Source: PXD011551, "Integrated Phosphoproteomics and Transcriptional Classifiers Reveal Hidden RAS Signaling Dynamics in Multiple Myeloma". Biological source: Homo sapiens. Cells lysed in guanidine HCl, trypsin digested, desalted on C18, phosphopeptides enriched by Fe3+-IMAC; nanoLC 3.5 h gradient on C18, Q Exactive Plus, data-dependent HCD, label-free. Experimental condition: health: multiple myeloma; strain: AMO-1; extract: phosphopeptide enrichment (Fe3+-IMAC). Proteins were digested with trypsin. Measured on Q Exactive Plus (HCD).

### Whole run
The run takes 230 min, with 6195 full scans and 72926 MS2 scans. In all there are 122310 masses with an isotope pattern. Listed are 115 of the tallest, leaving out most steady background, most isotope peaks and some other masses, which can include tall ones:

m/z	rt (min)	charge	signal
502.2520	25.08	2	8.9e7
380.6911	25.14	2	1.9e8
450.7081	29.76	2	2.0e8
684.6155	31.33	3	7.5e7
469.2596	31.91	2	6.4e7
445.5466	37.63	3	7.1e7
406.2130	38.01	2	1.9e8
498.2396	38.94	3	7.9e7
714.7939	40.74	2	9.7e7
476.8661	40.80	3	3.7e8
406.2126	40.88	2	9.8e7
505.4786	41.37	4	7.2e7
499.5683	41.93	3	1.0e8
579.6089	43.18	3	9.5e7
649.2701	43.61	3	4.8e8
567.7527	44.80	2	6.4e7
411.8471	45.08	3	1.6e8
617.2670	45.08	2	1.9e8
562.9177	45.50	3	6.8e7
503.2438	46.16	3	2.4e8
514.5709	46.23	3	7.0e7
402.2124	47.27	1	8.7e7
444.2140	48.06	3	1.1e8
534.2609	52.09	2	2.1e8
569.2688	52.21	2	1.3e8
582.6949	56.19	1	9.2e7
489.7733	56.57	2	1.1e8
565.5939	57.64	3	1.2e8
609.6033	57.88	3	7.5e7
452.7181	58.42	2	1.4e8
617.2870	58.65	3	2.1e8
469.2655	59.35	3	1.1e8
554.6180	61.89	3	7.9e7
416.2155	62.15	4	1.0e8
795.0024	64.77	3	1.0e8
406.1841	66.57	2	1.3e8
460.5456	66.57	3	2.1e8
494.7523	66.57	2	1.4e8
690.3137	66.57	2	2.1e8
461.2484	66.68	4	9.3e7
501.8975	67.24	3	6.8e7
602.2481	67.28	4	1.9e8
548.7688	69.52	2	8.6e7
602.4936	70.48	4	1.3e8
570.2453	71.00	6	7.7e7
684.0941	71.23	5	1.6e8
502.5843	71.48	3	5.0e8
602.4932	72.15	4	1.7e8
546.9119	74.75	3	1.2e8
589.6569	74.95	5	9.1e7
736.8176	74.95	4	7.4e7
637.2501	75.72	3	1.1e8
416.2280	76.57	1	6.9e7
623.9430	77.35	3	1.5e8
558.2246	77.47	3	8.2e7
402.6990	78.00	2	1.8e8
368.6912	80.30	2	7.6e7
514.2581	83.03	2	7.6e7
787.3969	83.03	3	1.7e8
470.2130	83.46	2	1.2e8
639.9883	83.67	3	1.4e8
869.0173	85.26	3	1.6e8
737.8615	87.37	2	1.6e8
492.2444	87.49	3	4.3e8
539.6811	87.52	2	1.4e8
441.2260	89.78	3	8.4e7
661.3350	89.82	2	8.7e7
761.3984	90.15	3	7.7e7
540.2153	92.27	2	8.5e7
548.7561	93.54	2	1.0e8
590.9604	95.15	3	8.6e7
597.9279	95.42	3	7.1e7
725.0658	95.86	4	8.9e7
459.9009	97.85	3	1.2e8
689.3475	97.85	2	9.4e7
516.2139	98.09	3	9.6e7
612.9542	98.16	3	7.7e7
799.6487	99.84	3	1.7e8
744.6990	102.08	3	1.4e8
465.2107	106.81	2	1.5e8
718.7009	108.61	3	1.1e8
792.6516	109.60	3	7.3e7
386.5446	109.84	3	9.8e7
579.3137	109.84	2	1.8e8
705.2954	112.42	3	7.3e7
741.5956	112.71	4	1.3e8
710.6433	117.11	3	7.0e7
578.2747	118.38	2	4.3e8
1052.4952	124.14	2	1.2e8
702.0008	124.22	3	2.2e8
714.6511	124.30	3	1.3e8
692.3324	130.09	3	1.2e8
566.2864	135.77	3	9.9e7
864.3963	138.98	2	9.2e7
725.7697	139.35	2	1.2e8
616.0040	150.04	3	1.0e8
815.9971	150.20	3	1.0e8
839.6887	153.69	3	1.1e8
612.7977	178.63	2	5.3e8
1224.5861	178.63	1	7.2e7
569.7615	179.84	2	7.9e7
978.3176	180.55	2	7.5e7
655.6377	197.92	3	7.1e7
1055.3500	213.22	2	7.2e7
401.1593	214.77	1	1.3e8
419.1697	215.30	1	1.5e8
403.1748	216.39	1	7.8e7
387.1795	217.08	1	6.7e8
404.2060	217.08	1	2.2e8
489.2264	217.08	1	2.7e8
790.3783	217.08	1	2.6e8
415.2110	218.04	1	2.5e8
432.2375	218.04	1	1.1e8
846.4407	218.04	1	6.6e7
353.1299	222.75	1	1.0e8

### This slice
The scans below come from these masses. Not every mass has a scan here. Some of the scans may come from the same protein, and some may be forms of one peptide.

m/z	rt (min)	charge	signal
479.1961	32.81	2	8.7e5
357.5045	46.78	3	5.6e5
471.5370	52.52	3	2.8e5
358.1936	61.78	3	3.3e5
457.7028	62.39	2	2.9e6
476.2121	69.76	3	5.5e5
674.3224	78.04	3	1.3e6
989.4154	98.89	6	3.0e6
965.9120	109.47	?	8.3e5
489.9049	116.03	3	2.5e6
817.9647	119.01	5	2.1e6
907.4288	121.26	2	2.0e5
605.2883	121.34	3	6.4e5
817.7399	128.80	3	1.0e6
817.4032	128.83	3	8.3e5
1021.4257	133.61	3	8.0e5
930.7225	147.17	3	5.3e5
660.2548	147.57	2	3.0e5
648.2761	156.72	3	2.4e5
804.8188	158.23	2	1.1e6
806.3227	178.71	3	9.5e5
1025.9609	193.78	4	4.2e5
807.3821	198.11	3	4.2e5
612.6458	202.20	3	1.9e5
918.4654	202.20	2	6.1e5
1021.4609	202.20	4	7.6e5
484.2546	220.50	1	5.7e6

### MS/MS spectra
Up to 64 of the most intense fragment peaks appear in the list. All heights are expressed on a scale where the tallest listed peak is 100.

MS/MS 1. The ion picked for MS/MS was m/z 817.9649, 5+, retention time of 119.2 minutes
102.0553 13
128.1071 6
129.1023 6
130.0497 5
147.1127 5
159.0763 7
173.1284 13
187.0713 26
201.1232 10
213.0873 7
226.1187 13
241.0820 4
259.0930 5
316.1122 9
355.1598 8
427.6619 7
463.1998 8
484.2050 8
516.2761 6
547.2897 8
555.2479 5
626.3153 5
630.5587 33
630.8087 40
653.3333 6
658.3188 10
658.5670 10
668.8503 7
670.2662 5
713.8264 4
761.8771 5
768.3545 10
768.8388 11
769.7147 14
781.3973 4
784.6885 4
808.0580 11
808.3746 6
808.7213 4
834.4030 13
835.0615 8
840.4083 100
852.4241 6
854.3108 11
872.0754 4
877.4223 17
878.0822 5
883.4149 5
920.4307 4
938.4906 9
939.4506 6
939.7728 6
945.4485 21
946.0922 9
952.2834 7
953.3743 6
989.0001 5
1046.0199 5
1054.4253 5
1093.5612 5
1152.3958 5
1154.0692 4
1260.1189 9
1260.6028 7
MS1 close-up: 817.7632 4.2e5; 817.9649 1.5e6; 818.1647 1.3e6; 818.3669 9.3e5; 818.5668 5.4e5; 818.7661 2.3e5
Explained peaks: imm(E) at 102.0553, y1-H2O at 129.1023, y1 at 147.1127, int. AD-CO at 159.0763, a2 at 173.1284, int. AD at 187.0713, b2 at 201.1232, int. PD at 213.0873, int. PQ at 226.1187, int. EE-H2O at 241.0820, int. EE at 259.0930, int. EAD at 316.1122, int. PQE at 355.1598, int. PQEE at 484.2050, y5 at 516.2761, y11++ at 547.2897, y6 at 653.3333, y13++ at 668.8503, int. PQEEAD at 670.2662, y15++ at 761.8771, y22+++ at 769.7147, y7 at 781.3973, y23+++ at 808.0580, y24+++ at 840.4083, y8 at 852.4241, y25+++ at 883.4149, y18++ at 938.4906, y27+++ at 945.4485, y19++ at 989.0001, y20++ at 1046.0199, b10-H3PO4 at 1054.4253, y11 at 1093.5612, b10 at 1152.3958, y22++ at 1154.0692, y24++ at 1260.1189
Possible sequences: {"VTPQEEADS[Phospho]DVGEEPDSENTPQKADKDAGLAQHSGPQK with an M+1 precursor": 0.70, "VT[Phospho]PQEEADSDVGEEPDSENTPQKADKDAGLAQHSGPQK with an M+1 precursor": 0.15}
Localization is not certain.
Protein: FYVE, RhoGEF and PH domain-containing protein 3 (FGD3, Q5JSP0)

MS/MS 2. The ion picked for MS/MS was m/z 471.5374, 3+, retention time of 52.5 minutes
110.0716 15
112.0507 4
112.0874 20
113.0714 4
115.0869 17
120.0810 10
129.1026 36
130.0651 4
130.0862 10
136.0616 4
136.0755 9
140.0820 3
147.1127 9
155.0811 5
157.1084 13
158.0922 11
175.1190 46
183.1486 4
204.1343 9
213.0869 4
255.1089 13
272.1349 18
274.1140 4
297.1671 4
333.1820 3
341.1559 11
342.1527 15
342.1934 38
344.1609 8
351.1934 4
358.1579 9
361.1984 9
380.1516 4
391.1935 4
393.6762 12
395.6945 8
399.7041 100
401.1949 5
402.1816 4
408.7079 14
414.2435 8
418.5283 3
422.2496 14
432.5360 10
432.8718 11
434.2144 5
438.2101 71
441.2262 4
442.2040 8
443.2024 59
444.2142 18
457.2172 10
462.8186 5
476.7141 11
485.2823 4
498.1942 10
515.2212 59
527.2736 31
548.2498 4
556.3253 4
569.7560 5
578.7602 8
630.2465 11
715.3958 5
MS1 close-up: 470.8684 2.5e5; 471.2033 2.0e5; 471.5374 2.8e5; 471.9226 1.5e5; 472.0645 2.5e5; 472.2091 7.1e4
Explained peaks: imm(R-NH3) at 112.0874, y1-H2O at 157.1084, y1-NH3 at 158.0922, y1 at 175.1190, int. DR at 272.1349, y5-H3PO4++ at 342.1934, y2 at 361.1984, b7++ at 393.6762, y6-H3PO4++ at 399.7041, p-H3PO4+++ at 438.2101, b8++ at 442.2040, y7-H3PO4++ at 457.2172, b9-H3PO4++ at 476.7141, b5-NH3 at 498.1942, b5 at 515.2212, y4-H3PO4 at 527.2736, b10-H3PO4++ at 569.7560, y10-H3PO4++ at 578.7602, b6 at 630.2465
Possible sequences: {"RGADDDRPS[Phospho]WR with an M+2 precursor": 0.99}
Protein: Eukaryotic translation initiation factor 3 subunit A (EIF3A, Q14152)

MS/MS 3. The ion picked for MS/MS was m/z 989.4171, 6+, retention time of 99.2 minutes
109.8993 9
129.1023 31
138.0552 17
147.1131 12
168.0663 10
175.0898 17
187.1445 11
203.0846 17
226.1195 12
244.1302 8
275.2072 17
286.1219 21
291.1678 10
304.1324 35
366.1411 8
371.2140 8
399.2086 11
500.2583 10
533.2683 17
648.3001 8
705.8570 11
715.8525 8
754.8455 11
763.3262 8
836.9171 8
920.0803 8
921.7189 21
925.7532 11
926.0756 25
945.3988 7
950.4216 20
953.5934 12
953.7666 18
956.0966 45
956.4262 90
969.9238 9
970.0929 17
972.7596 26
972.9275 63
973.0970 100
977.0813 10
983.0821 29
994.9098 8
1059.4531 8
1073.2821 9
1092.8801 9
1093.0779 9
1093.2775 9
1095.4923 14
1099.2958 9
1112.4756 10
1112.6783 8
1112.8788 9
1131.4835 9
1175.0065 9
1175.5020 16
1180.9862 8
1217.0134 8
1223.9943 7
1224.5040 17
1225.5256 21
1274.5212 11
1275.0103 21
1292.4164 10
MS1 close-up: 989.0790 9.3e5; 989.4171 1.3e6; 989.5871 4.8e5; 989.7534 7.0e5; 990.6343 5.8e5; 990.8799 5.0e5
Explained peaks: -
Possible sequences: no confident match

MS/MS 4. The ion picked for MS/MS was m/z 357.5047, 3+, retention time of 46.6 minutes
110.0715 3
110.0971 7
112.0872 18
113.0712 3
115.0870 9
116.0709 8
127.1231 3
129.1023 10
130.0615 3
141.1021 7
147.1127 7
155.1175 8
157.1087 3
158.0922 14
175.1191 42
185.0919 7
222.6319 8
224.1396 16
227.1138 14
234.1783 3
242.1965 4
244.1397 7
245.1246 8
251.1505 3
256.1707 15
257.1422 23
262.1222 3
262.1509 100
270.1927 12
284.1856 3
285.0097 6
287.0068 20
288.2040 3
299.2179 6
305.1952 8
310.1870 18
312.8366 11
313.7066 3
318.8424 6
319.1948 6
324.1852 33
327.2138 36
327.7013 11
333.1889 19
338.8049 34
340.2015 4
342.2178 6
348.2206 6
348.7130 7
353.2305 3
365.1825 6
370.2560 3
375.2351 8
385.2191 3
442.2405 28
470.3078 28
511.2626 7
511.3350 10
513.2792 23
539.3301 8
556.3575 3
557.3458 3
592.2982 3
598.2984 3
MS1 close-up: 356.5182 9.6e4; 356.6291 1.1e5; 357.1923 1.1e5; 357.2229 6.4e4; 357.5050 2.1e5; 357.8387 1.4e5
Explained peaks: imm(R-NH3) at 112.0872, y1-H2O at 157.1087, y1-NH3 at 158.0922, y1 at 175.1191, y4-H3PO4++ at 222.6319, a2 at 242.1965, y2-H2O at 244.1397, y2-NH3 at 245.1246, y2 at 262.1509, b2 at 270.1927, a3 at 299.2179, b3-NH3 at 310.1870, b3 at 327.2138, y3 at 375.2351, b4 at 442.2405, b5-H2O at 511.2626, b6-H3PO4 at 598.2984
Possible sequences: {"RLGDSS[Phospho]LSR": 0.65, "RLGDS[Phospho]SLSR": 0.35}
Localization is not certain.
Protein: Eukaryotic translation initiation factor 3 subunit A (EIF3A, Q14152)

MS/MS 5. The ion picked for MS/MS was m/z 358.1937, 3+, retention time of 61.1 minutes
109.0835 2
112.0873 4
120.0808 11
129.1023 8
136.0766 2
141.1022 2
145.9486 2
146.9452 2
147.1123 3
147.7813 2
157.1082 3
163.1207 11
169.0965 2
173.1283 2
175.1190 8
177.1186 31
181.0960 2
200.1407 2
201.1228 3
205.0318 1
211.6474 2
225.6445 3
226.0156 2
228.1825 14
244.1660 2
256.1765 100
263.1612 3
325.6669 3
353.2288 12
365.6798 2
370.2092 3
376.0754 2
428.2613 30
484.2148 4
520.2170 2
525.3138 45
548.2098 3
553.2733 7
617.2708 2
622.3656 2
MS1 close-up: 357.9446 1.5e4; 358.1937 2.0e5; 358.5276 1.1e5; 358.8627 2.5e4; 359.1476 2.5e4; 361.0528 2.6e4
Explained peaks: imm(R-NH3) at 112.0873, b2-NH3++ at 120.0808, int. PA-CO at 141.1022, y1-H2O at 157.1082, int. PA at 169.0965, y1 at 175.1190, b3++ at 177.1186, b4++ at 225.6445, a2 at 228.1825, b2 at 256.1765, y5-H3PO4++ at 263.1612, b3 at 353.2288, y4-H3PO4 at 428.2613, y5-H3PO4 at 525.3138, y6-H3PO4 at 622.3656
Possible sequences: {"RVPPPALS[Phospho]R": 0.99}
Protein: Eukaryotic translation initiation factor 3 subunit A (EIF3A, Q14152)

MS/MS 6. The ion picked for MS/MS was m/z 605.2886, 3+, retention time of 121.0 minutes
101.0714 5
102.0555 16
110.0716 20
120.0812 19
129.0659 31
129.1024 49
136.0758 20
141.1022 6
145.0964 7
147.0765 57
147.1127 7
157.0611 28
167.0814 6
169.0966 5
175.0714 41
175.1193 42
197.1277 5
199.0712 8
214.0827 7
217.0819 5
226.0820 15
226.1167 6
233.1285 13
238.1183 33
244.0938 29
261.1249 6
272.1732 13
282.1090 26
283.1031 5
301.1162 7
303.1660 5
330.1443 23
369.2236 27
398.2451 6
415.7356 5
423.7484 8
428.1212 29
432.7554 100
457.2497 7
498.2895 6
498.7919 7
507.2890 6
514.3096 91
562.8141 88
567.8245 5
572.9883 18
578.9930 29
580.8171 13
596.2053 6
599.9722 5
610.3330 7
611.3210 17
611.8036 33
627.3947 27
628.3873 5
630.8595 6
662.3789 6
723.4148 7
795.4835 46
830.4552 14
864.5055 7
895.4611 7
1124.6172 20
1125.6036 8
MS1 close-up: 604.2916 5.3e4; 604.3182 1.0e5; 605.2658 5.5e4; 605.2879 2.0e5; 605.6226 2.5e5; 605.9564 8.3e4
Explained peaks: imm(Y) at 136.0758, int. PA-CO at 141.1022, a2 at 147.0765, b2-H2O at 157.0611, int. PA at 169.0966, b2 at 175.0714, y1 at 175.1193, int. VP at 197.1277, int. PY-CO at 233.1285, b3-H2O at 244.0938, int. PY at 261.1249, y7++ at 398.2451, int. PYS[Phospho] at 428.1212, y8-H3PO4++ at 432.7554, y4 at 514.3096, y10-H3PO4++ at 562.8141, y10++ at 611.8036, y5 at 627.3947, y7 at 795.4835, y8-H3PO4 at 864.5055, y10-H3PO4 at 1124.6172
Possible sequences: {"SSSSSGVPYS[Phospho]PAIPNKR": 0.90}
Protein: Exocyst complex component 7 (EXOC7, Q9UPT5)

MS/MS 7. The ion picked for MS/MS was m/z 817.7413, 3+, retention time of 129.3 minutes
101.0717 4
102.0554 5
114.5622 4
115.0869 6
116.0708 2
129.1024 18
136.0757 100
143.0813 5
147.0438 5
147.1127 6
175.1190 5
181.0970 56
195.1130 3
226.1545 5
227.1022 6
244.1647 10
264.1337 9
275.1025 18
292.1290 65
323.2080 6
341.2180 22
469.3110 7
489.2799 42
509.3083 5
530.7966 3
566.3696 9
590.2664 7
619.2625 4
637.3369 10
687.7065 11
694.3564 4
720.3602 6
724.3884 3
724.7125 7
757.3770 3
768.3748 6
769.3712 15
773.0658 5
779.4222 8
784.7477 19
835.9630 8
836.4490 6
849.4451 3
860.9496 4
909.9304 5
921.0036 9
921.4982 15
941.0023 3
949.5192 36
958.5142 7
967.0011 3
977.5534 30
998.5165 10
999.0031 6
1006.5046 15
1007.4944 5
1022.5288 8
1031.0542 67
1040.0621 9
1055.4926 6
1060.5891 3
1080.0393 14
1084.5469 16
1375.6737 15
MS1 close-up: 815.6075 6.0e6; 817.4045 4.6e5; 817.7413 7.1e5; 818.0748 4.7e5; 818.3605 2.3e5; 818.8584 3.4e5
Explained peaks: imm(Q) at 101.0717, y1-H2O at 129.1024, imm(Y) at 136.0757, y1 at 147.1127, int. PP at 195.1130, y2-H2O at 226.1545, y2 at 244.1647, a2 at 264.1337, b2-NH3 at 275.1025, b2 at 292.1290, y3-H2O at 323.2080, y3 at 341.2180, y9++ at 489.2799, y10-H3PO4++ at 530.7966, int. PPRTAN at 637.3369, y20+++ at 720.3602, p-H3PO4+++ at 784.7477, y16-H3PO4++ at 835.9630, y18-H3PO4++ at 921.0036, y18-H3PO4++ isotope at 921.4982, y19-H3PO4++ at 949.5192, y9 at 977.5534, y19++ at 998.5165, b19-H3PO4++ at 1006.5046, y20-H3PO4++ at 1031.0542, b19++ at 1055.4926, y10-H3PO4 at 1060.5891, y20++ at 1080.0393, b13-H3PO4 at 1375.6737
Possible sequences: {"YQYGGLNSGRPVT[Phospho]PPRTANPPK with an M+1 precursor": 0.85}
Protein: Serine/threonine-protein phosphatase PP1-beta catalytic subunit (PPP1CB, P62140)

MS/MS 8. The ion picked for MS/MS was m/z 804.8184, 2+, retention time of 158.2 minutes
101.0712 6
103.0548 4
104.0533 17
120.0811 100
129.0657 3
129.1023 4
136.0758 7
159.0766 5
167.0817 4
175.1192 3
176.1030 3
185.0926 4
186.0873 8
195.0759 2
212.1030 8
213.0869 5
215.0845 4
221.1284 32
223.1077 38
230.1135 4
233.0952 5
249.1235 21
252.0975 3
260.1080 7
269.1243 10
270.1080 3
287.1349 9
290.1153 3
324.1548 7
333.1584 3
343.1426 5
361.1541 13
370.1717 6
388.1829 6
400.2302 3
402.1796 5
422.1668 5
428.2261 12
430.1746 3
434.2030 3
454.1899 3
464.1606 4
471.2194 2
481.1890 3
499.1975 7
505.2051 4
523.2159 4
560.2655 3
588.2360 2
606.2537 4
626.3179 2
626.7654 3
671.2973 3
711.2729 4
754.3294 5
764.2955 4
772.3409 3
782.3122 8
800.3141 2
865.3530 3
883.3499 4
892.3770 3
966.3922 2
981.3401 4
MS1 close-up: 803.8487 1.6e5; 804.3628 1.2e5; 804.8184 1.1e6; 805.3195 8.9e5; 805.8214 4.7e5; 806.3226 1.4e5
Explained peaks: a2 at 101.0712, imm(M) at 104.0533, imm(F) at 120.0811, b2 at 129.0657, int. TG at 159.0766, int. PD-CO at 185.0926, int. GQ at 186.0873, int. QT-H2O at 212.1030, int. PD at 213.0869, int. MT-H2O at 215.0845, int. TF-CO at 221.1284, y2 at 223.1077, int. QT at 230.1135, int. MT at 233.0952, int. TF at 249.1235, b3 at 260.1080, int. TGQ-H2O at 269.1243, int. TGQ at 287.1349, int. GMT at 290.1153, y3 at 324.1548, a4 at 333.1584, b4-H2O at 343.1426, b4 at 361.1541, int. TTGQ at 388.1829, b5-H2O at 430.1746, y4-H2O at 434.2030, b10-H2O at 981.3401
Possible sequences: {"AGMTSS[Phospho]PDATTGQTFG": 0.65, "AGMTSSPDAT[Phospho]TGQTFG": 0.15, "AGMTS[Phospho]SPDATTGQTFG": 0.05}
Localization is not certain.
Protein: Zinc finger protein 148 (ZNF148, Q9UQR1)

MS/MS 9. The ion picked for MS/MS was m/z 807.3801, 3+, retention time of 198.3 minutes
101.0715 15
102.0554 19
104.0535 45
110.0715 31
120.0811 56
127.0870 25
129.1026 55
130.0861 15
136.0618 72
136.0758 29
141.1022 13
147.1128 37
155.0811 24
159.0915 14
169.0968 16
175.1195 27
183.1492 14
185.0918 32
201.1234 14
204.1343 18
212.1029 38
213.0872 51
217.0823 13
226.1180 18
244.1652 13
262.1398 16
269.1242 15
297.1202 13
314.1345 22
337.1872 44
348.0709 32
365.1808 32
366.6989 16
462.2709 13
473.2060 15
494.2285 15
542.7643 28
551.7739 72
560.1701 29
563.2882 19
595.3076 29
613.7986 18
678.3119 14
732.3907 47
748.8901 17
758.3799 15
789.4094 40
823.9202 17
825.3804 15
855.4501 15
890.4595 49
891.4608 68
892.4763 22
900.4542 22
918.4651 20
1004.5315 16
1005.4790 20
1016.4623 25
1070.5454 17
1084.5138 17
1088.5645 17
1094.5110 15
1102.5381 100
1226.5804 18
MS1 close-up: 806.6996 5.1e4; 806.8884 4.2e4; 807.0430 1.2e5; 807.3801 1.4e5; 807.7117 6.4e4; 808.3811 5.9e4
Explained peaks: imm(M) at 104.0535, y1-H2O at 129.1026, y1-NH3 at 130.0861, y1 at 147.1128, y2 at 204.1343, int. GPG at 212.1029, int. PDT at 314.1345, y8++ at 366.6989, int. PPGPI at 462.2709, y12-H2O++ at 542.7643, y12++ at 551.7739, y8 at 732.3907, y9 at 789.4094, y10 at 890.4595, y10 isotope at 891.4608, b11-H3PO4 at 918.4651, y11 at 1005.4790, y12-H2O at 1084.5138, b13-H3PO4 at 1088.5645, y23++ at 1094.5110, y12 at 1102.5381
Possible sequences: {"GSST[Phospho]PPGPIAALGMPDTGPGSSSLGK with an M+1 precursor": 0.55, "GSS[Phospho]TPPGPIAALGMPDTGPGSSSLGK with an M+1 precursor": 0.25, "GS[Phospho]STPPGPIAALGMPDTGPGSSSLGK with an M+1 precursor": 0.10}
Localization is not certain.
Protein: FYVE, RhoGEF and PH domain-containing protein 3 (FGD3, Q5JSP0)

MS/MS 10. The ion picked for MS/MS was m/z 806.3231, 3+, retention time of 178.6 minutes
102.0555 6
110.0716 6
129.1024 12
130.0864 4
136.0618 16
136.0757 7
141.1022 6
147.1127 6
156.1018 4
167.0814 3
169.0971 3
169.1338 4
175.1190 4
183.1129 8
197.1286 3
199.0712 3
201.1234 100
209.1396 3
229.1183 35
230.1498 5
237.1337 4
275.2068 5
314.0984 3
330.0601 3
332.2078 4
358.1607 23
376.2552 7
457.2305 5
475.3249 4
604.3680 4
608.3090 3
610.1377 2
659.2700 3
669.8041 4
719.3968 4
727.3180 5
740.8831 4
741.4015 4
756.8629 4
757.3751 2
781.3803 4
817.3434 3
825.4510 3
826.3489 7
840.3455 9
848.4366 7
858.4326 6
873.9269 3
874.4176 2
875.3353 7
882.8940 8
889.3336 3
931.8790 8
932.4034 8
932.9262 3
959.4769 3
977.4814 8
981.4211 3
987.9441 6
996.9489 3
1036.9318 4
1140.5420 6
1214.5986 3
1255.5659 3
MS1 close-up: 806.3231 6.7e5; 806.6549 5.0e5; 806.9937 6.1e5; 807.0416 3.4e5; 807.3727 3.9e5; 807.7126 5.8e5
Explained peaks: imm(E) at 102.0555, y1-H2O at 129.1024, y1-NH3 at 130.0864, imm(Y) at 136.0757, y1 at 147.1127, a2 at 201.1234, b2 at 229.1183, int. TK at 230.1498, y2 at 275.2068, b3 at 358.1607, y3 at 376.2552, b4 at 457.2305, y4 at 475.3249, y5 at 604.3680, y11-H3PO4++ at 669.8041, y6 at 719.3968, y12-H3PO4++ at 727.3180, y7 at 848.4366, y14-H3PO4++ at 875.3353, y15-H3PO4++ at 931.8790, y8-H2O at 959.4769, y8 at 977.4814, y16-H3PO4++ at 981.4211, y9 at 1140.5420, y10 at 1255.5659
Possible sequences: {"DIEVLS[Phospho]EDT[Phospho]DYEEDEVTKK": 0.99}
Protein: AT-rich interactive domain-containing protein 4B (ARID4B, Q4LE39)

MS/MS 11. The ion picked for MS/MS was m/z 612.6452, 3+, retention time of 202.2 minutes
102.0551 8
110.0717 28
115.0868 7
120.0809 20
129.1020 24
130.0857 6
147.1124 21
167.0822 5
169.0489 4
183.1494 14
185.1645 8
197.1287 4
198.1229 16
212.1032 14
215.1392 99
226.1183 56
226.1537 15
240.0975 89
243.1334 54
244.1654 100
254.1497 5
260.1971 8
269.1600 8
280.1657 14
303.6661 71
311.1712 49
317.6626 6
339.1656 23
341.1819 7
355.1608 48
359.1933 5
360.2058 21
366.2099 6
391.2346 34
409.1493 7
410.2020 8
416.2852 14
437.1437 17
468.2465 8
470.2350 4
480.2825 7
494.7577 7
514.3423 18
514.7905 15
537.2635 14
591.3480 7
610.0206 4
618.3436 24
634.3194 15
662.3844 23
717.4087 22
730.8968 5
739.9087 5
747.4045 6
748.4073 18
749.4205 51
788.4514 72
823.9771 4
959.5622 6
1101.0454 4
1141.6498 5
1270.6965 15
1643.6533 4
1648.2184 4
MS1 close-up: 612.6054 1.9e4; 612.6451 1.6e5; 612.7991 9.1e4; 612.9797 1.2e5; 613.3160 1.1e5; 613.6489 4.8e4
Explained peaks: imm(E) at 102.0551, imm(F) at 120.0809, y1-H2O at 129.1020, y1-NH3 at 130.0857, y1 at 147.1124, a2 at 215.1392, y2-H2O at 226.1537, b2 at 243.1334, y2 at 244.1654, int. EPQ at 355.1608, int. SATV at 359.1933, y7-H2O++ at 366.2099, y3 at 391.2346, b4 at 468.2465, y9++ at 480.2825, y10-H3PO4++ at 514.7905, y5 at 591.3480, y6 at 662.3844, y14-H3PO4++ at 748.4073, y7 at 749.4205, y9 at 959.5622, y11-H3PO4 at 1141.6498, y12-H3PO4 at 1270.6965
Possible sequences: {"LEPQELS[Phospho]PLSATVFPK": 0.99}
Protein: GON-4-like protein (GON4L, Q3T8J9) (or a close relative)

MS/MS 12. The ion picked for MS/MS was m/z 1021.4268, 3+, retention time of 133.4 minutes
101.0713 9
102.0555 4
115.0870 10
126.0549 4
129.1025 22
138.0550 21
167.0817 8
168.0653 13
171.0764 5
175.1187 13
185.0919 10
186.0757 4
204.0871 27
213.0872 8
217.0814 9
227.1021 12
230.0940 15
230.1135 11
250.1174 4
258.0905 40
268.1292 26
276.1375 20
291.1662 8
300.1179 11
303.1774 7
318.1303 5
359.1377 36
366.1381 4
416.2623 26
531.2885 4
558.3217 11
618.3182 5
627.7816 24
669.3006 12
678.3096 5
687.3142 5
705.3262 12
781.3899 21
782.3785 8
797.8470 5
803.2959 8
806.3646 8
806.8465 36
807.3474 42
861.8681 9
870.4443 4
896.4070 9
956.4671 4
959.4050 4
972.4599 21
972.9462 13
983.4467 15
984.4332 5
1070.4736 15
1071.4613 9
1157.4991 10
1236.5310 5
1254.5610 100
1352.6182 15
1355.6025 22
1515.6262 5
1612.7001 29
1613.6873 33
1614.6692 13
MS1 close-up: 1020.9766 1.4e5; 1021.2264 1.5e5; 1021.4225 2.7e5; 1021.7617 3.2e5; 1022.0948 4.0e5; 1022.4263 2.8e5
Explained peaks: imm(Q) at 101.0713, imm(E) at 102.0555, int. PS-H2O at 167.0817, y1 at 175.1187, int. PS at 185.0919, int. SE at 217.0814, int. PC[Carbamidomethyl]-CO at 230.0940, int. TQ at 230.1135, int. PC[Carbamidomethyl] at 258.0905, b2 at 276.1375, int. TSE-H2O at 300.1179, y2 at 303.1774, int. TSE at 318.1303, int. PC[Carbamidomethyl]T at 359.1377, y3 at 416.2623, y4 at 531.2885, y5 at 618.3182, y11++ at 627.7816, y12-H2O++ at 669.3006, y12++ at 678.3096, b7-H3PO4 at 705.3262, y6 at 781.3899, y14-H2O++ at 797.8470, b7 at 803.2959, b8-H3PO4 at 806.3646, y14++ at 806.8465, y14++ isotope at 807.3474, y15-H2O++ at 861.8681, y7 at 896.4070, y8 at 983.4467, y9 at 1070.4736, y19-NH3++ at 1071.4613, y10 at 1157.4991, y11-H2O at 1236.5310, y11 at 1254.5610, b13-H3PO4 at 1352.6182, y12 at 1355.6025, y13 at 1515.6262, y14 at 1612.7001
Possible sequences: {"M[Oxidation]KS[Phospho]SSSVTTSETQPC[Carbamidomethyl]TPSSSDYSDLQR": 0.30, "M[Oxidation]KSSS[Phospho]SVTTSETQPC[Carbamidomethyl]TPSSSDYSDLQR": 0.25, "M[Oxidation]KSS[Phospho]SSVTTSETQPC[Carbamidomethyl]TPSSSDYSDLQR": 0.25, "M[Oxidation]KSSSS[Phospho]VTTSETQPC[Carbamidomethyl]TPSSSDYSDLQR": 0.15}
Localization is not certain.
Protein: Vasodilator-stimulated phosphoprotein (VASP, P50552)

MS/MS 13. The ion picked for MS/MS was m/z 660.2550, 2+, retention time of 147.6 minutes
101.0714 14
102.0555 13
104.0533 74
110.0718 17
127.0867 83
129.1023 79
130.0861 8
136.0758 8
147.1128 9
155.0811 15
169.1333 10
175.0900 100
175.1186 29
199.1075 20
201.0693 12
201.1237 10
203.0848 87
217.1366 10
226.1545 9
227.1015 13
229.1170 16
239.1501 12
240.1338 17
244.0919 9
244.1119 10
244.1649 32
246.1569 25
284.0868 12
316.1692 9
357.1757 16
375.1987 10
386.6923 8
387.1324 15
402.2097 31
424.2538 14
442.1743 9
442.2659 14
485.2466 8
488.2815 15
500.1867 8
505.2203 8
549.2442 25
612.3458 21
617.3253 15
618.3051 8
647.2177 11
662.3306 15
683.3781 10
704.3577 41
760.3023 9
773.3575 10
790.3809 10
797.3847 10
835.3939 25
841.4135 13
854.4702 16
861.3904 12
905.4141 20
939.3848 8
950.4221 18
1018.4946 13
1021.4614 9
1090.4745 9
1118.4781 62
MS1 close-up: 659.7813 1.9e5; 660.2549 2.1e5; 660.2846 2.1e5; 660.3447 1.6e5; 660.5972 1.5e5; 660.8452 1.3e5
Explained peaks: imm(E) at 102.0555, imm(M) at 104.0533, y1 at 175.1186, b2-H3PO4 at 201.0693, y2 at 246.1569, y3 at 375.1987, b4-H3PO4 at 387.1324, y4 at 488.2815, y5 at 617.3253, y6 at 704.3577, y7 at 835.3939, y8 at 950.4221, y9 at 1021.4614, y10-H3PO4 at 1090.4745
Possible sequences: {"MS[Phospho]ADMSEIEAR": 0.99}
Protein: Mitogen-activated protein kinase kinase kinase 7 (MAP3K7, O43318)

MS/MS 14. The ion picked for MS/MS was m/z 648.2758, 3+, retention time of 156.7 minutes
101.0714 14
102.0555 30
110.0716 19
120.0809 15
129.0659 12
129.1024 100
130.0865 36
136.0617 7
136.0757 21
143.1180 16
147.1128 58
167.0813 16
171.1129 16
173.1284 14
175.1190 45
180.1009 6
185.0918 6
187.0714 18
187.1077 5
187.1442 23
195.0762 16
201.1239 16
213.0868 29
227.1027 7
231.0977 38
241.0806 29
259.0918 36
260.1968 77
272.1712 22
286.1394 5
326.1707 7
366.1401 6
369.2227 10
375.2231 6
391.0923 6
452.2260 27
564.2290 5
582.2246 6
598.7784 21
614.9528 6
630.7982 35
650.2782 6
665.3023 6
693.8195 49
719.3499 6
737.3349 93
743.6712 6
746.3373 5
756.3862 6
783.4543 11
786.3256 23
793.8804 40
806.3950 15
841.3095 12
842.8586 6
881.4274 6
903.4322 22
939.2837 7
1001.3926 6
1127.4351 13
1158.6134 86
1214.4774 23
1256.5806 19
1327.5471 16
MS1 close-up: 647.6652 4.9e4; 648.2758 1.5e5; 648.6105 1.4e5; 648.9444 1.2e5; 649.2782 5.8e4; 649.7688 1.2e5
Explained peaks: a1 at 102.0555, y1-H2O at 129.1024, y1-NH3 at 130.0865, y1 at 147.1128, int. IS-CO at 173.1284, int. IS at 201.1239, int. PE at 227.1027, a2 at 231.0977, b2-H2O at 241.0806, b2 at 259.0918, y2 at 260.1968, y3 at 375.2231, int. C[Carbamidomethyl]DD at 391.0923, y10++ at 630.7982, y5 at 650.2782, y11-H3PO4++ at 665.3023, y12-H3PO4++ at 693.8195, y13-H3PO4++ at 737.3349, y6-NH3 at 746.3373, y13++ at 786.3256, y14-H3PO4++ at 793.8804, y14++ at 842.8586
Possible sequences: {"EEISGS[Phospho]PERDIC[Carbamidomethyl]DDIK": 0.99}
Protein: GON-4-like protein (GON4L, Q3T8J9)

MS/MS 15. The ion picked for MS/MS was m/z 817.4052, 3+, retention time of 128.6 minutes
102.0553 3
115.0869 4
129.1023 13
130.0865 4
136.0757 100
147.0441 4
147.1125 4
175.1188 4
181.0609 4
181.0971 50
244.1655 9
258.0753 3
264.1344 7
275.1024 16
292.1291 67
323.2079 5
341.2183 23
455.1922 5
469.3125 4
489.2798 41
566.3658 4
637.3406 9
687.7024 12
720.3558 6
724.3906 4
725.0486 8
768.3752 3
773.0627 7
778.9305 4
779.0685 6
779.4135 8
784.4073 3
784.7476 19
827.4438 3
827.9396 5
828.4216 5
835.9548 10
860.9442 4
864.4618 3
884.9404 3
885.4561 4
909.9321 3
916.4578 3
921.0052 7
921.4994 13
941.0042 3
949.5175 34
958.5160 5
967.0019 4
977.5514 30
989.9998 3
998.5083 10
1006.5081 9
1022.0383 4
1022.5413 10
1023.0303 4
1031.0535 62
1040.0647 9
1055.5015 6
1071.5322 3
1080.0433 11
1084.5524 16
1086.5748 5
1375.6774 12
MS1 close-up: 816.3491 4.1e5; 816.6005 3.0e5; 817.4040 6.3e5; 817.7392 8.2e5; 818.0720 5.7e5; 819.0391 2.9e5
Explained peaks: y1-H2O at 129.1023, y1-NH3 at 130.0865, imm(Y) at 136.0757, y1 at 147.1125, y2 at 244.1655, a2 at 264.1344, b2-NH3 at 275.1024, b2 at 292.1291, y3-H2O at 323.2079, y3 at 341.2183, b3 at 455.1922, y9++ at 489.2798, int. PPRTAN at 637.3406, y15-H3PO4++ at 778.9305, y14++ at 784.4073, p-H3PO4+++ at 784.7476, y16-H3PO4++ at 835.9548, y16++ at 884.9404, y18-H3PO4++ at 921.0052, y18-H3PO4++ isotope at 921.4994, y19-H3PO4++ at 949.5175, y9 at 977.5514, y19-NH3++ at 989.9998, y19++ at 998.5083, b19-H3PO4++ at 1006.5081, y20-H3PO4++ at 1031.0535, b19++ at 1055.5015, y20-NH3++ at 1071.5322, y20++ at 1080.0433, b13-H3PO4 at 1375.6774
Possible sequences: {"YQYGGLNSGRPVT[Phospho]PPRTANPPK": 0.85}
Protein: Serine/threonine-protein phosphatase PP1-beta catalytic subunit (PPP1CB, P62140)

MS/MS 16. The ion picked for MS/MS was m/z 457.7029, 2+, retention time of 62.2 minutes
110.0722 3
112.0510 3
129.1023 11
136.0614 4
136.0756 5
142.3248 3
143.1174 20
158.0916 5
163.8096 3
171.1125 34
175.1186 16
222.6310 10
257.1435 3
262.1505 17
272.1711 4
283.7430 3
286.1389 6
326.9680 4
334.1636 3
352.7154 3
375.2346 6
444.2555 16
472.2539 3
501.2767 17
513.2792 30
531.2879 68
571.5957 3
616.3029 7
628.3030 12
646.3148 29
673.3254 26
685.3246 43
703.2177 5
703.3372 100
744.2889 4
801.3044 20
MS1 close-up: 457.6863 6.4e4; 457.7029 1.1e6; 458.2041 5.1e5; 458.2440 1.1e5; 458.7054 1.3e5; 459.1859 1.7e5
Explained peaks: a2 at 143.1174, y1-NH3 at 158.0916, b2 at 171.1125, y1 at 175.1186, y4-H3PO4++ at 222.6310, y2 at 262.1505, b3 at 286.1389, y3 at 375.2346, y4-H3PO4 at 444.2555, y5-H3PO4 at 531.2879, y6-H3PO4 at 646.3148, y7-H3PO4 at 703.3372, y6 at 744.2889, y7 at 801.3044
Possible sequences: {"LGDSS[Phospho]LSR": 0.95}
Protein: Eukaryotic translation initiation factor 3 subunit A (EIF3A, Q14152)

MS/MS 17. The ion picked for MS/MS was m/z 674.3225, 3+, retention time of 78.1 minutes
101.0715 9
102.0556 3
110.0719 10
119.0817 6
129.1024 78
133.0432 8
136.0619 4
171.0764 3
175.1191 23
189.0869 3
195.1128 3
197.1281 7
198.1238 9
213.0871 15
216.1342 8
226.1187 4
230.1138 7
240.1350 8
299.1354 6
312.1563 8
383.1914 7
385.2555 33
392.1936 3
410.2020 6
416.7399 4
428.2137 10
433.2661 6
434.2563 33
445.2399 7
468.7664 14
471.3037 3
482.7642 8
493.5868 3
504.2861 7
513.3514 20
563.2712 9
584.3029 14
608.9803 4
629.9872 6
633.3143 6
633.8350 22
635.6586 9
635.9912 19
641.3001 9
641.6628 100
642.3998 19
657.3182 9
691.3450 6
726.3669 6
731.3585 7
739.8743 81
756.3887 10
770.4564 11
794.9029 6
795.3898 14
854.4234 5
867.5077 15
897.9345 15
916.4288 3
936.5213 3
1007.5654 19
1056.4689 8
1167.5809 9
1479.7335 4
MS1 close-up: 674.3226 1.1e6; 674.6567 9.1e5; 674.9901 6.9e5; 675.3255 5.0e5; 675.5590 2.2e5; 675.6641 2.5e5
Explained peaks: imm(Q) at 101.0715, imm(E) at 102.0556, imm(C(cam)) at 133.0432, int. ST-H2O at 171.0764, y1 at 175.1191, int. ST at 189.0869, b2-H2O at 198.1238, int. PD at 213.0871, b2 at 216.1342, int. QP at 226.1187, int. TQ at 230.1138, int. PDV at 312.1563, y3 at 385.2555, b4-NH3 at 428.2137, y7++ at 434.2563, b4 at 445.2399, y8-H3PO4++ at 468.7664, y9-H3PO4++ at 504.2861, y4 at 513.3514, y10-H3PO4++ at 584.3029, y11-H3PO4++ at 633.8350, b12-H3PO4++ at 641.3001, p-H3PO4+++ at 641.6628, y5 at 642.3998, b6 at 657.3182, y12-H3PO4++ at 691.3450, y13-H3PO4++ at 739.8743, b7 at 756.3887, y6 at 770.4564, y15-H3PO4++ at 854.4234, y7 at 867.5077, y16-H3PO4++ at 897.9345, b8 at 916.4288, y8-H3PO4 at 936.5213, y9-H3PO4 at 1007.5654, b10-H3PO4 at 1056.4689, y10-H3PO4 at 1167.5809
Possible sequences: {"KSTQPDVC[Carbamidomethyl]AS[Phospho]PQEKPLR": 0.99}
Protein: GON-4-like protein (GON4L, Q3T8J9)

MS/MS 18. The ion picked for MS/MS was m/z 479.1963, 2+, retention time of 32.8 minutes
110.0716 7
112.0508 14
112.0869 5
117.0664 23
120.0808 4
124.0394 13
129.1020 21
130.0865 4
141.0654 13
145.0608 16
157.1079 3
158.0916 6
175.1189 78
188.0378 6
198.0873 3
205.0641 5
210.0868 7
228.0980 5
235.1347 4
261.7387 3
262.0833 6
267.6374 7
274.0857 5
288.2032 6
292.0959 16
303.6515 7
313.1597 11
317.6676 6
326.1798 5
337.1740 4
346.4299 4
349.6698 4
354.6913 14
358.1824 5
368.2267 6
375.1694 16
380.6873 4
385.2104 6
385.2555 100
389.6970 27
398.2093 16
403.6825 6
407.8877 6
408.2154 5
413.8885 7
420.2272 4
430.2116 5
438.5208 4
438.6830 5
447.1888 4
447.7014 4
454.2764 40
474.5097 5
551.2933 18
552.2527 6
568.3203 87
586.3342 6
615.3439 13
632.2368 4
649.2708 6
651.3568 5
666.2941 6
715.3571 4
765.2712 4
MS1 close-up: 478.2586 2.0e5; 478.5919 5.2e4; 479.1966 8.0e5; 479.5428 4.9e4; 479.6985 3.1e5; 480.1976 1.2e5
Explained peaks: imm(R-NH3) at 112.0869, a2 at 117.0664, b2 at 145.0608, y1-H2O at 157.1079, y1-NH3 at 158.0916, y1 at 175.1189, int. GM[Oxidation] at 205.0641, b3-CH4SO at 228.0980, int. M[Oxidation]N at 262.0833, b3-H2O at 274.0857, y2 at 288.2032, b3 at 292.0959, y6-H3PO4++ at 358.1824, y3-NH3 at 368.2267, y3 at 385.2555, p-H3PO4++ at 430.2116, y4-H3PO4 at 454.2764, y4 at 552.2527, y5-H3PO4 at 568.3203, y5-NH3 at 649.2708, y5 at 666.2941, y6-H3PO4 at 715.3571
Possible sequences: {"SGM[Oxidation]NS[Phospho]PLR": 0.99}
Protein: Zinc finger protein 148 (ZNF148, Q9UQR1)

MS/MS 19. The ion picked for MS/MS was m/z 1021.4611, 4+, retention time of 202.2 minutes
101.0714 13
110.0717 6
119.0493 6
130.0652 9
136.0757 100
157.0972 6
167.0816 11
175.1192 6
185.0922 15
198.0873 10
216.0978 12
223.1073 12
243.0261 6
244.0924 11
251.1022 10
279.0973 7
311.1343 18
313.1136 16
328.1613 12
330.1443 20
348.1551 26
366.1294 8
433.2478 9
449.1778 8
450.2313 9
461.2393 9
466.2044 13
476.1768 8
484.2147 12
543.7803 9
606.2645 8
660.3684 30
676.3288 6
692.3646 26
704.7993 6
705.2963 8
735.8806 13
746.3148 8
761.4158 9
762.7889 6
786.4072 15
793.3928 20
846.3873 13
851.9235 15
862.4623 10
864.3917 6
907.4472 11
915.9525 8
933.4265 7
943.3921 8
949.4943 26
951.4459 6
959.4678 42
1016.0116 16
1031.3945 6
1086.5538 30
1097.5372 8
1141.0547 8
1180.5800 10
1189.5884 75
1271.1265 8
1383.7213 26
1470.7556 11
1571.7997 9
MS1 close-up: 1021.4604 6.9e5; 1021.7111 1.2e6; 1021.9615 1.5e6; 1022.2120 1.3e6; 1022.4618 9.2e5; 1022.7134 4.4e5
Explained peaks: a1 at 101.0714, imm(H) at 110.0717, imm(Y) at 136.0757, int. PS-CO at 157.0972, int. PS-H2O at 167.0816, y1 at 175.1192, int. PS at 185.0922, int. QS-H2O at 198.0873, int. QS at 216.0978, int. SY-CO at 223.1073, int. DQ at 244.0924, int. SY at 251.1022, int. YD at 279.0973, b3-NH3 at 311.1343, b3 at 328.1613, int. SYP-H2O at 330.1443, int. SYP at 348.1551, int. SYD at 366.1294, y4 at 450.2313, int. PSYL at 461.2393, b5-H3PO4 at 484.2147, y10++ at 543.7803, y6 at 660.3684, int. PSYLSQ at 676.3288, y13++ at 692.3646, y14++ at 735.8806, int. PPWSYD at 746.3148, y7 at 761.4158, y15++ at 786.4072, y22+++ at 793.3928, y16++ at 851.9235, y8 at 862.4623, b8-H3PO4 at 864.3917, y17-NH3++ at 907.4472, y17++ at 915.9525, y9 at 949.4943, y18++ at 959.4678, y19++ at 1016.0116, b9-H2O at 1031.3945, y10 at 1086.5538, y20++ at 1097.5372, y21++ at 1141.0547, y22-H2O++ at 1180.5800, y22++ at 1189.5884, y23++ at 1271.1265, y13 at 1383.7213, y14 at 1470.7556, y15 at 1571.7997
Possible sequences: {"QAQSS[Phospho]PPWSYDQSYPSYLSQMTSPSIHSTTPLSSTR": 0.80, "QAQS[Phospho]SPPWSYDQSYPSYLSQMTSPSIHSTTPLSSTR": 0.15}
Localization is not certain.
Protein: Runt-related transcription factor 2 (RUNX2, Q13950)

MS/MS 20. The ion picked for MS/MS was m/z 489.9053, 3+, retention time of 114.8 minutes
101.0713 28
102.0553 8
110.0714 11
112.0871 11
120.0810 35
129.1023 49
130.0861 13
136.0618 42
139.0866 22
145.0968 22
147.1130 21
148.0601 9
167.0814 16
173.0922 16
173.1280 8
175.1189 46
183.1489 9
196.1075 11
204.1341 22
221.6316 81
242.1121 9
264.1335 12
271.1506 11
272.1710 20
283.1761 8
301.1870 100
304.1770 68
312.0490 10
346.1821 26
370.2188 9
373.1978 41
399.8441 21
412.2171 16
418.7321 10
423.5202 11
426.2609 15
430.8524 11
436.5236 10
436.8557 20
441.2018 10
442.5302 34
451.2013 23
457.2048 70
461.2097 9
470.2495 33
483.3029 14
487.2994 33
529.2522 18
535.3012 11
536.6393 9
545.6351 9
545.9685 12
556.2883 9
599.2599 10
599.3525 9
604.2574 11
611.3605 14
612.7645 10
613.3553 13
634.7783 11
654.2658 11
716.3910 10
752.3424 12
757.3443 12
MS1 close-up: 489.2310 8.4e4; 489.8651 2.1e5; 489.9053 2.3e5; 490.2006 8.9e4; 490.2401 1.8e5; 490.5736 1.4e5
Explained peaks: imm(Q) at 101.0713, imm(R-NH3) at 112.0871, imm(F) at 120.0810, y1-H2O at 129.1023, y1-NH3 at 130.0861, y1 at 147.1130, y2 at 204.1341, y3-H2O at 283.1761, y3 at 301.1870, b2 at 304.1770, b3-H3PO4 at 373.1978, y4-NH3 at 412.2171, b4-H3PO4 at 470.2495, y7 at 716.3910
Possible sequences: {"RFS[Phospho]PPSSSLQPGK": 0.80, "RFSPPS[Phospho]SSLQPGK": 0.10, "RFSPPSSS[Phospho]LQPGK": 0.05}
Localization is not certain.
Protein: Runt-related transcription factor 2 (RUNX2, Q13950)

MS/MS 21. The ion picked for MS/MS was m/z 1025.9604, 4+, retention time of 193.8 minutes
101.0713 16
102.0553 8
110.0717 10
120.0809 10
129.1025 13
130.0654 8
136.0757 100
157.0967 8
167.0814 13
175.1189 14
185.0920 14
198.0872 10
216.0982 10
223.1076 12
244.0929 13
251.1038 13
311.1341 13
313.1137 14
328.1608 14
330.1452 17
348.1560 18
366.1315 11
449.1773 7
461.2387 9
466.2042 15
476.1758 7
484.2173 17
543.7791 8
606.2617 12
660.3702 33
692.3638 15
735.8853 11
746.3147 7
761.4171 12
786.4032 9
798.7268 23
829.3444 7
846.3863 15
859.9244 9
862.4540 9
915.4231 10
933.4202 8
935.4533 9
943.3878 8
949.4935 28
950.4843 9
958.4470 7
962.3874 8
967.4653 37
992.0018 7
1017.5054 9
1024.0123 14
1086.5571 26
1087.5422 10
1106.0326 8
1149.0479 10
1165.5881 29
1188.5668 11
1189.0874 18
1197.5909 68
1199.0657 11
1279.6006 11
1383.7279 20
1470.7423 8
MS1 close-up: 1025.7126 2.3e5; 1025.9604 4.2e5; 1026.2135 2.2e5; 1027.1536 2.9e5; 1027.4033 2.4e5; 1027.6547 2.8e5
Explained peaks: a1 at 101.0713, imm(H) at 110.0717, imm(Y) at 136.0757, int. PS-CO at 157.0967, int. PS-H2O at 167.0814, y1 at 175.1189, int. PS at 185.0920, int. QS-H2O at 198.0872, int. QS at 216.0982, int. SY-CO at 223.1076, int. DQ at 244.0929, int. SY at 251.1038, b3-NH3 at 311.1341, b3 at 328.1608, int. SYP-H2O at 330.1452, int. SYP at 348.1560, int. SYD at 366.1315, int. PSYL at 461.2387, b5-H3PO4 at 484.2173, y10++ at 543.7791, y6 at 660.3702, y13++ at 692.3638, y14++ at 735.8853, int. PPWSYD at 746.3147, y7 at 761.4171, y15++ at 786.4032, y22+++ at 798.7268, y16++ at 859.9244, y8 at 862.4540, y17-NH3++ at 915.4231, y9 at 949.4935, y18-H2O++ at 958.4470, b8 at 962.3874, y18++ at 967.4653, y19++ at 1024.0123, y10 at 1086.5571, y21++ at 1149.0479, y22-CH4SO++ at 1165.5881, y22-H2O++ at 1188.5668, y22-NH3++ at 1189.0874, y22++ at 1197.5909, y13 at 1383.7279, y14 at 1470.7423
Possible sequences: {"QAQSS[Phospho]PPWSYDQSYPSYLSQM[Oxidation]TSPSIHSTTPLSSTR with an M+2 precursor": 0.65, "QAQS[Phospho]SPPWSYDQSYPSYLSQM[Oxidation]TSPSIHSTTPLSSTR with an M+2 precursor": 0.10, "QAQSSPPWS[Phospho]YDQSYPSYLSQM[Oxidation]TSPSIHSTTPLSSTR with an M+2 precursor": 0.05}
Localization is not certain.
Protein: Runt-related transcription factor 2 (RUNX2, Q13950), if the peptide is right

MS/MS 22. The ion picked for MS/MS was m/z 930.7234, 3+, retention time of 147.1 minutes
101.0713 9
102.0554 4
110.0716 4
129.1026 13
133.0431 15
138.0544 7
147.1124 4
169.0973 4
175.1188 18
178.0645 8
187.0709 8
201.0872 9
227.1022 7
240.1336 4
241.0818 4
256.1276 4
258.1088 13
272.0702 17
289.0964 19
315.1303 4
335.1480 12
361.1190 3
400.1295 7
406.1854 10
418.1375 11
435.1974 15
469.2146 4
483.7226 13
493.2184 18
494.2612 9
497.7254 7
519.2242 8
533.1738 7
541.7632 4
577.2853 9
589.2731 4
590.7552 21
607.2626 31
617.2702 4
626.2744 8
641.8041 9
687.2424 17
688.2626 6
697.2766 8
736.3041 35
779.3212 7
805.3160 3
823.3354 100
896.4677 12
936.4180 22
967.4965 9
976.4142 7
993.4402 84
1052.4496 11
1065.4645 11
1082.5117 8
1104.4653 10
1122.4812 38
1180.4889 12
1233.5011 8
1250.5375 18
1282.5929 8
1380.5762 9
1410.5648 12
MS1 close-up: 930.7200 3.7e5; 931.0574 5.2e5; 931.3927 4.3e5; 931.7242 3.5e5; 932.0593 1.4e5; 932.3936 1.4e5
Explained peaks: imm(Q) at 101.0713, imm(E) at 102.0554, imm(H) at 110.0716, imm(C(cam)) at 133.0431, y1 at 175.1188, int. AD at 187.0709, int. AE at 201.0872, int. QE at 258.1088, int. C[Carbamidomethyl]Q at 289.0964, int. QEG at 315.1303, y2 at 335.1480, int. AEC[Carbamidomethyl] at 361.1190, int. EC[Carbamidomethyl]Q-H2O at 400.1295, y3 at 406.1854, int. EC[Carbamidomethyl]Q at 418.1375, b4-H3PO4 at 435.1974, y4 at 493.2184, int. PPLAD at 494.2612, b9++ at 497.7254, b4 at 533.1738, b11-H3PO4++ at 541.7632, b12-H3PO4++ at 577.2853, b6-H3PO4 at 589.2731, b11++ at 590.7552, y5 at 607.2626, b12-H2O++ at 617.2702, b12++ at 626.2744, b13-H3PO4++ at 641.8041, b6 at 687.2424, y12-NH3++ at 697.2766, y6 at 736.3041, y7-H2O at 805.3160, y7 at 823.3354, b9-H3PO4 at 896.4677, y8 at 936.4180, b10-H3PO4 at 967.4965, b9-H2O at 976.4142, y9 at 993.4402, y19++ at 1052.4496, b10 at 1065.4645, b11-H3PO4 at 1082.5117, y10-H2O at 1104.4653, y10 at 1122.4812, b11 at 1180.4889, y11-NH3 at 1233.5011, y11 at 1250.5375, b13-H3PO4 at 1282.5929, b13 at 1380.5762, y12 at 1410.5648
Possible sequences: {"VEHS[Phospho]PGPPLADAEC[Carbamidomethyl]QEGLSENSAC[Carbamidomethyl]R": 0.99}
Protein: GON-4-like protein (GON4L, Q3T8J9)

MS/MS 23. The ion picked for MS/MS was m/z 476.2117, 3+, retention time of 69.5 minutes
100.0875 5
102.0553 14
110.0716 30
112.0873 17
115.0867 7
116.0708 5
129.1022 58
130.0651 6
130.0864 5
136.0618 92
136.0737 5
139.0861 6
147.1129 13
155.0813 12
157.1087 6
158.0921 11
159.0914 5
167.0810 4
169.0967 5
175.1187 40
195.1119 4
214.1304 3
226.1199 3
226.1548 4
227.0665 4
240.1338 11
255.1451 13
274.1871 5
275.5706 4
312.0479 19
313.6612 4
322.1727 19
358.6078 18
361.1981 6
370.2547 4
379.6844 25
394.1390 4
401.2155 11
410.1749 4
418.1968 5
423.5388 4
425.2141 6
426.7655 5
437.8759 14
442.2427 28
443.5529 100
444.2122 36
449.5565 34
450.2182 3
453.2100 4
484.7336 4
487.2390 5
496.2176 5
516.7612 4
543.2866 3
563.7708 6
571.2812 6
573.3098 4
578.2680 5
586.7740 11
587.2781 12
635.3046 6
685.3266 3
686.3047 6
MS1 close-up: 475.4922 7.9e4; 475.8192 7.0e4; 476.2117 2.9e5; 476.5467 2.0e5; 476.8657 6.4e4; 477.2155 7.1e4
Explained peaks: imm(E) at 102.0553, imm(R-NH3) at 112.0873, y1-H2O at 157.1087, y1-NH3 at 158.0921, imm(W) at 159.0914, y1 at 175.1187, b2 at 214.1304, y5-H3PO4++ at 322.1727, y2 at 361.1981, y6-H3PO4++ at 379.6844, b4-NH3 at 425.2141, b4 at 442.2427, p-H3PO4+++ at 443.5529, y7-H3PO4++ at 444.2122, b8++ at 450.2182, b9-H3PO4++ at 484.7336, y4-H3PO4 at 487.2390, a5 at 543.2866, b5 at 571.2812, y10-H3PO4++ at 586.7740, y10-H3PO4++ isotope at 587.2781, b6 at 686.3047
Possible sequences: {"RGLDEDRGS[Phospho]WR": 0.99}
Protein: Eukaryotic translation initiation factor 3 subunit A (EIF3A, Q14152)

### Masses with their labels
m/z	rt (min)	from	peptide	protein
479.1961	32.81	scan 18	SGM[Oxidation]NS[Phospho]PLR	ZNF148
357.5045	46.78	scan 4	RLGDSS[Phospho]LSR (site uncertain)	EIF3A
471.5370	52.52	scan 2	RGADDDRPS[Phospho]WR with an M+2 precursor	EIF3A
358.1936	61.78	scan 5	RVPPPALS[Phospho]R	EIF3A
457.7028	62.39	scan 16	LGDSS[Phospho]LSR	EIF3A
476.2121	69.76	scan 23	RGLDEDRGS[Phospho]WR	EIF3A
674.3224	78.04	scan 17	KSTQPDVC[Carbamidomethyl]AS[Phospho]PQEKPLR	GON4L
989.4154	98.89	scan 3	unknown	-
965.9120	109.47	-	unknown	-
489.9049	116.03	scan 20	RFS[Phospho]PPSSSLQPGK (site uncertain)	RUNX2
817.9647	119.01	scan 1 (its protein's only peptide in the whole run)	VTPQEEADS[Phospho]DVGEEPDSENTPQKADKDAGLAQHSGPQK with an M+1 precursor (site uncertain)	FGD3 (rests on one peptide)
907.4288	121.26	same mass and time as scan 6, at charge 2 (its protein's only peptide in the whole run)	SSSSSGVPYS[Phospho]PAIPNKR	EXOC7 (rests on one peptide)
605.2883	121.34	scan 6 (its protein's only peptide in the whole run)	SSSSSGVPYS[Phospho]PAIPNKR	EXOC7 (rests on one peptide)
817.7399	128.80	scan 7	YQYGGLNSGRPVT[Phospho]PPRTANPPK with an M+1 precursor	PPP1CB
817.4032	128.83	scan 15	YQYGGLNSGRPVT[Phospho]PPRTANPPK	PPP1CB
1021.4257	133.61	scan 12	M[Oxidation]KS[Phospho]SSSVTTSETQPC[Carbamidomethyl]TPSSSDYSDLQR (site uncertain)	VASP
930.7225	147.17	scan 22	VEHS[Phospho]PGPPLADAEC[Carbamidomethyl]QEGLSENSAC[Carbamidomethyl]R	GON4L
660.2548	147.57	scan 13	MS[Phospho]ADMSEIEAR	MAP3K7
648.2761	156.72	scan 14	EEISGS[Phospho]PERDIC[Carbamidomethyl]DDIK	GON4L
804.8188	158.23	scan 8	AGMTSS[Phospho]PDATTGQTFG (site uncertain)	ZNF148
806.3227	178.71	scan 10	DIEVLS[Phospho]EDT[Phospho]DYEEDEVTKK	ARID4B
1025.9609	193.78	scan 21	QAQSS[Phospho]PPWSYDQSYPSYLSQM[Oxidation]TSPSIHSTTPLSSTR with an M+2 precursor (uncertain)	RUNX2, if the peptide is right
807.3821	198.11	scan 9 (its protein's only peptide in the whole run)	GSST[Phospho]PPGPIAALGMPDTGPGSSSLGK with an M+1 precursor (site uncertain)	FGD3 (rests on one peptide)
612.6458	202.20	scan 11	LEPQELS[Phospho]PLSATVFPK	GON4L (or a close relative)
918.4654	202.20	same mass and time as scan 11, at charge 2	LEPQELS[Phospho]PLSATVFPK	GON4L (or a close relative)
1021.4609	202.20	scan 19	QAQSS[Phospho]PPWSYDQSYPSYLSQMTSPSIHSTTPLSSTR (site uncertain)	RUNX2
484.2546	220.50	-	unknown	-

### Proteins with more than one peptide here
- Scans 1 and 9: 2 peptides of FYVE, RhoGEF and PH domain-containing protein 3 (FGD3, Q5JSP0). These scans cover residues 6-31 and 120-157 of its 725 residues.
- Scans 2, 4, 5, 16 and 23: 5 peptides of Eukaryotic translation initiation factor 3 subunit A (EIF3A, Q14152). These scans cover residues 877-885, 980-990, 1020-1030 and 1329-1337 of its 1382 residues.
- Scans 8 and 18: 2 peptides of Zinc finger protein 148 (ZNF148, Q9UQR1). These scans cover residues 661-668 and 779-794 of its 794 residues.
- Scans 11, 14, 17 and 22: 4 peptides of GON-4-like protein (GON4L, Q3T8J9). These scans cover residues 197-213, 1249-1289 and 1334-1349 of its 2241 residues. 1 of the peptides could also come from a close relative.
- Scans 19 and 20: 2 peptides of Runt-related transcription factor 2 (RUNX2, Q13950). These scans cover residues 26-38 and 290-325 of its 521 residues. Scan 21 may belong here too.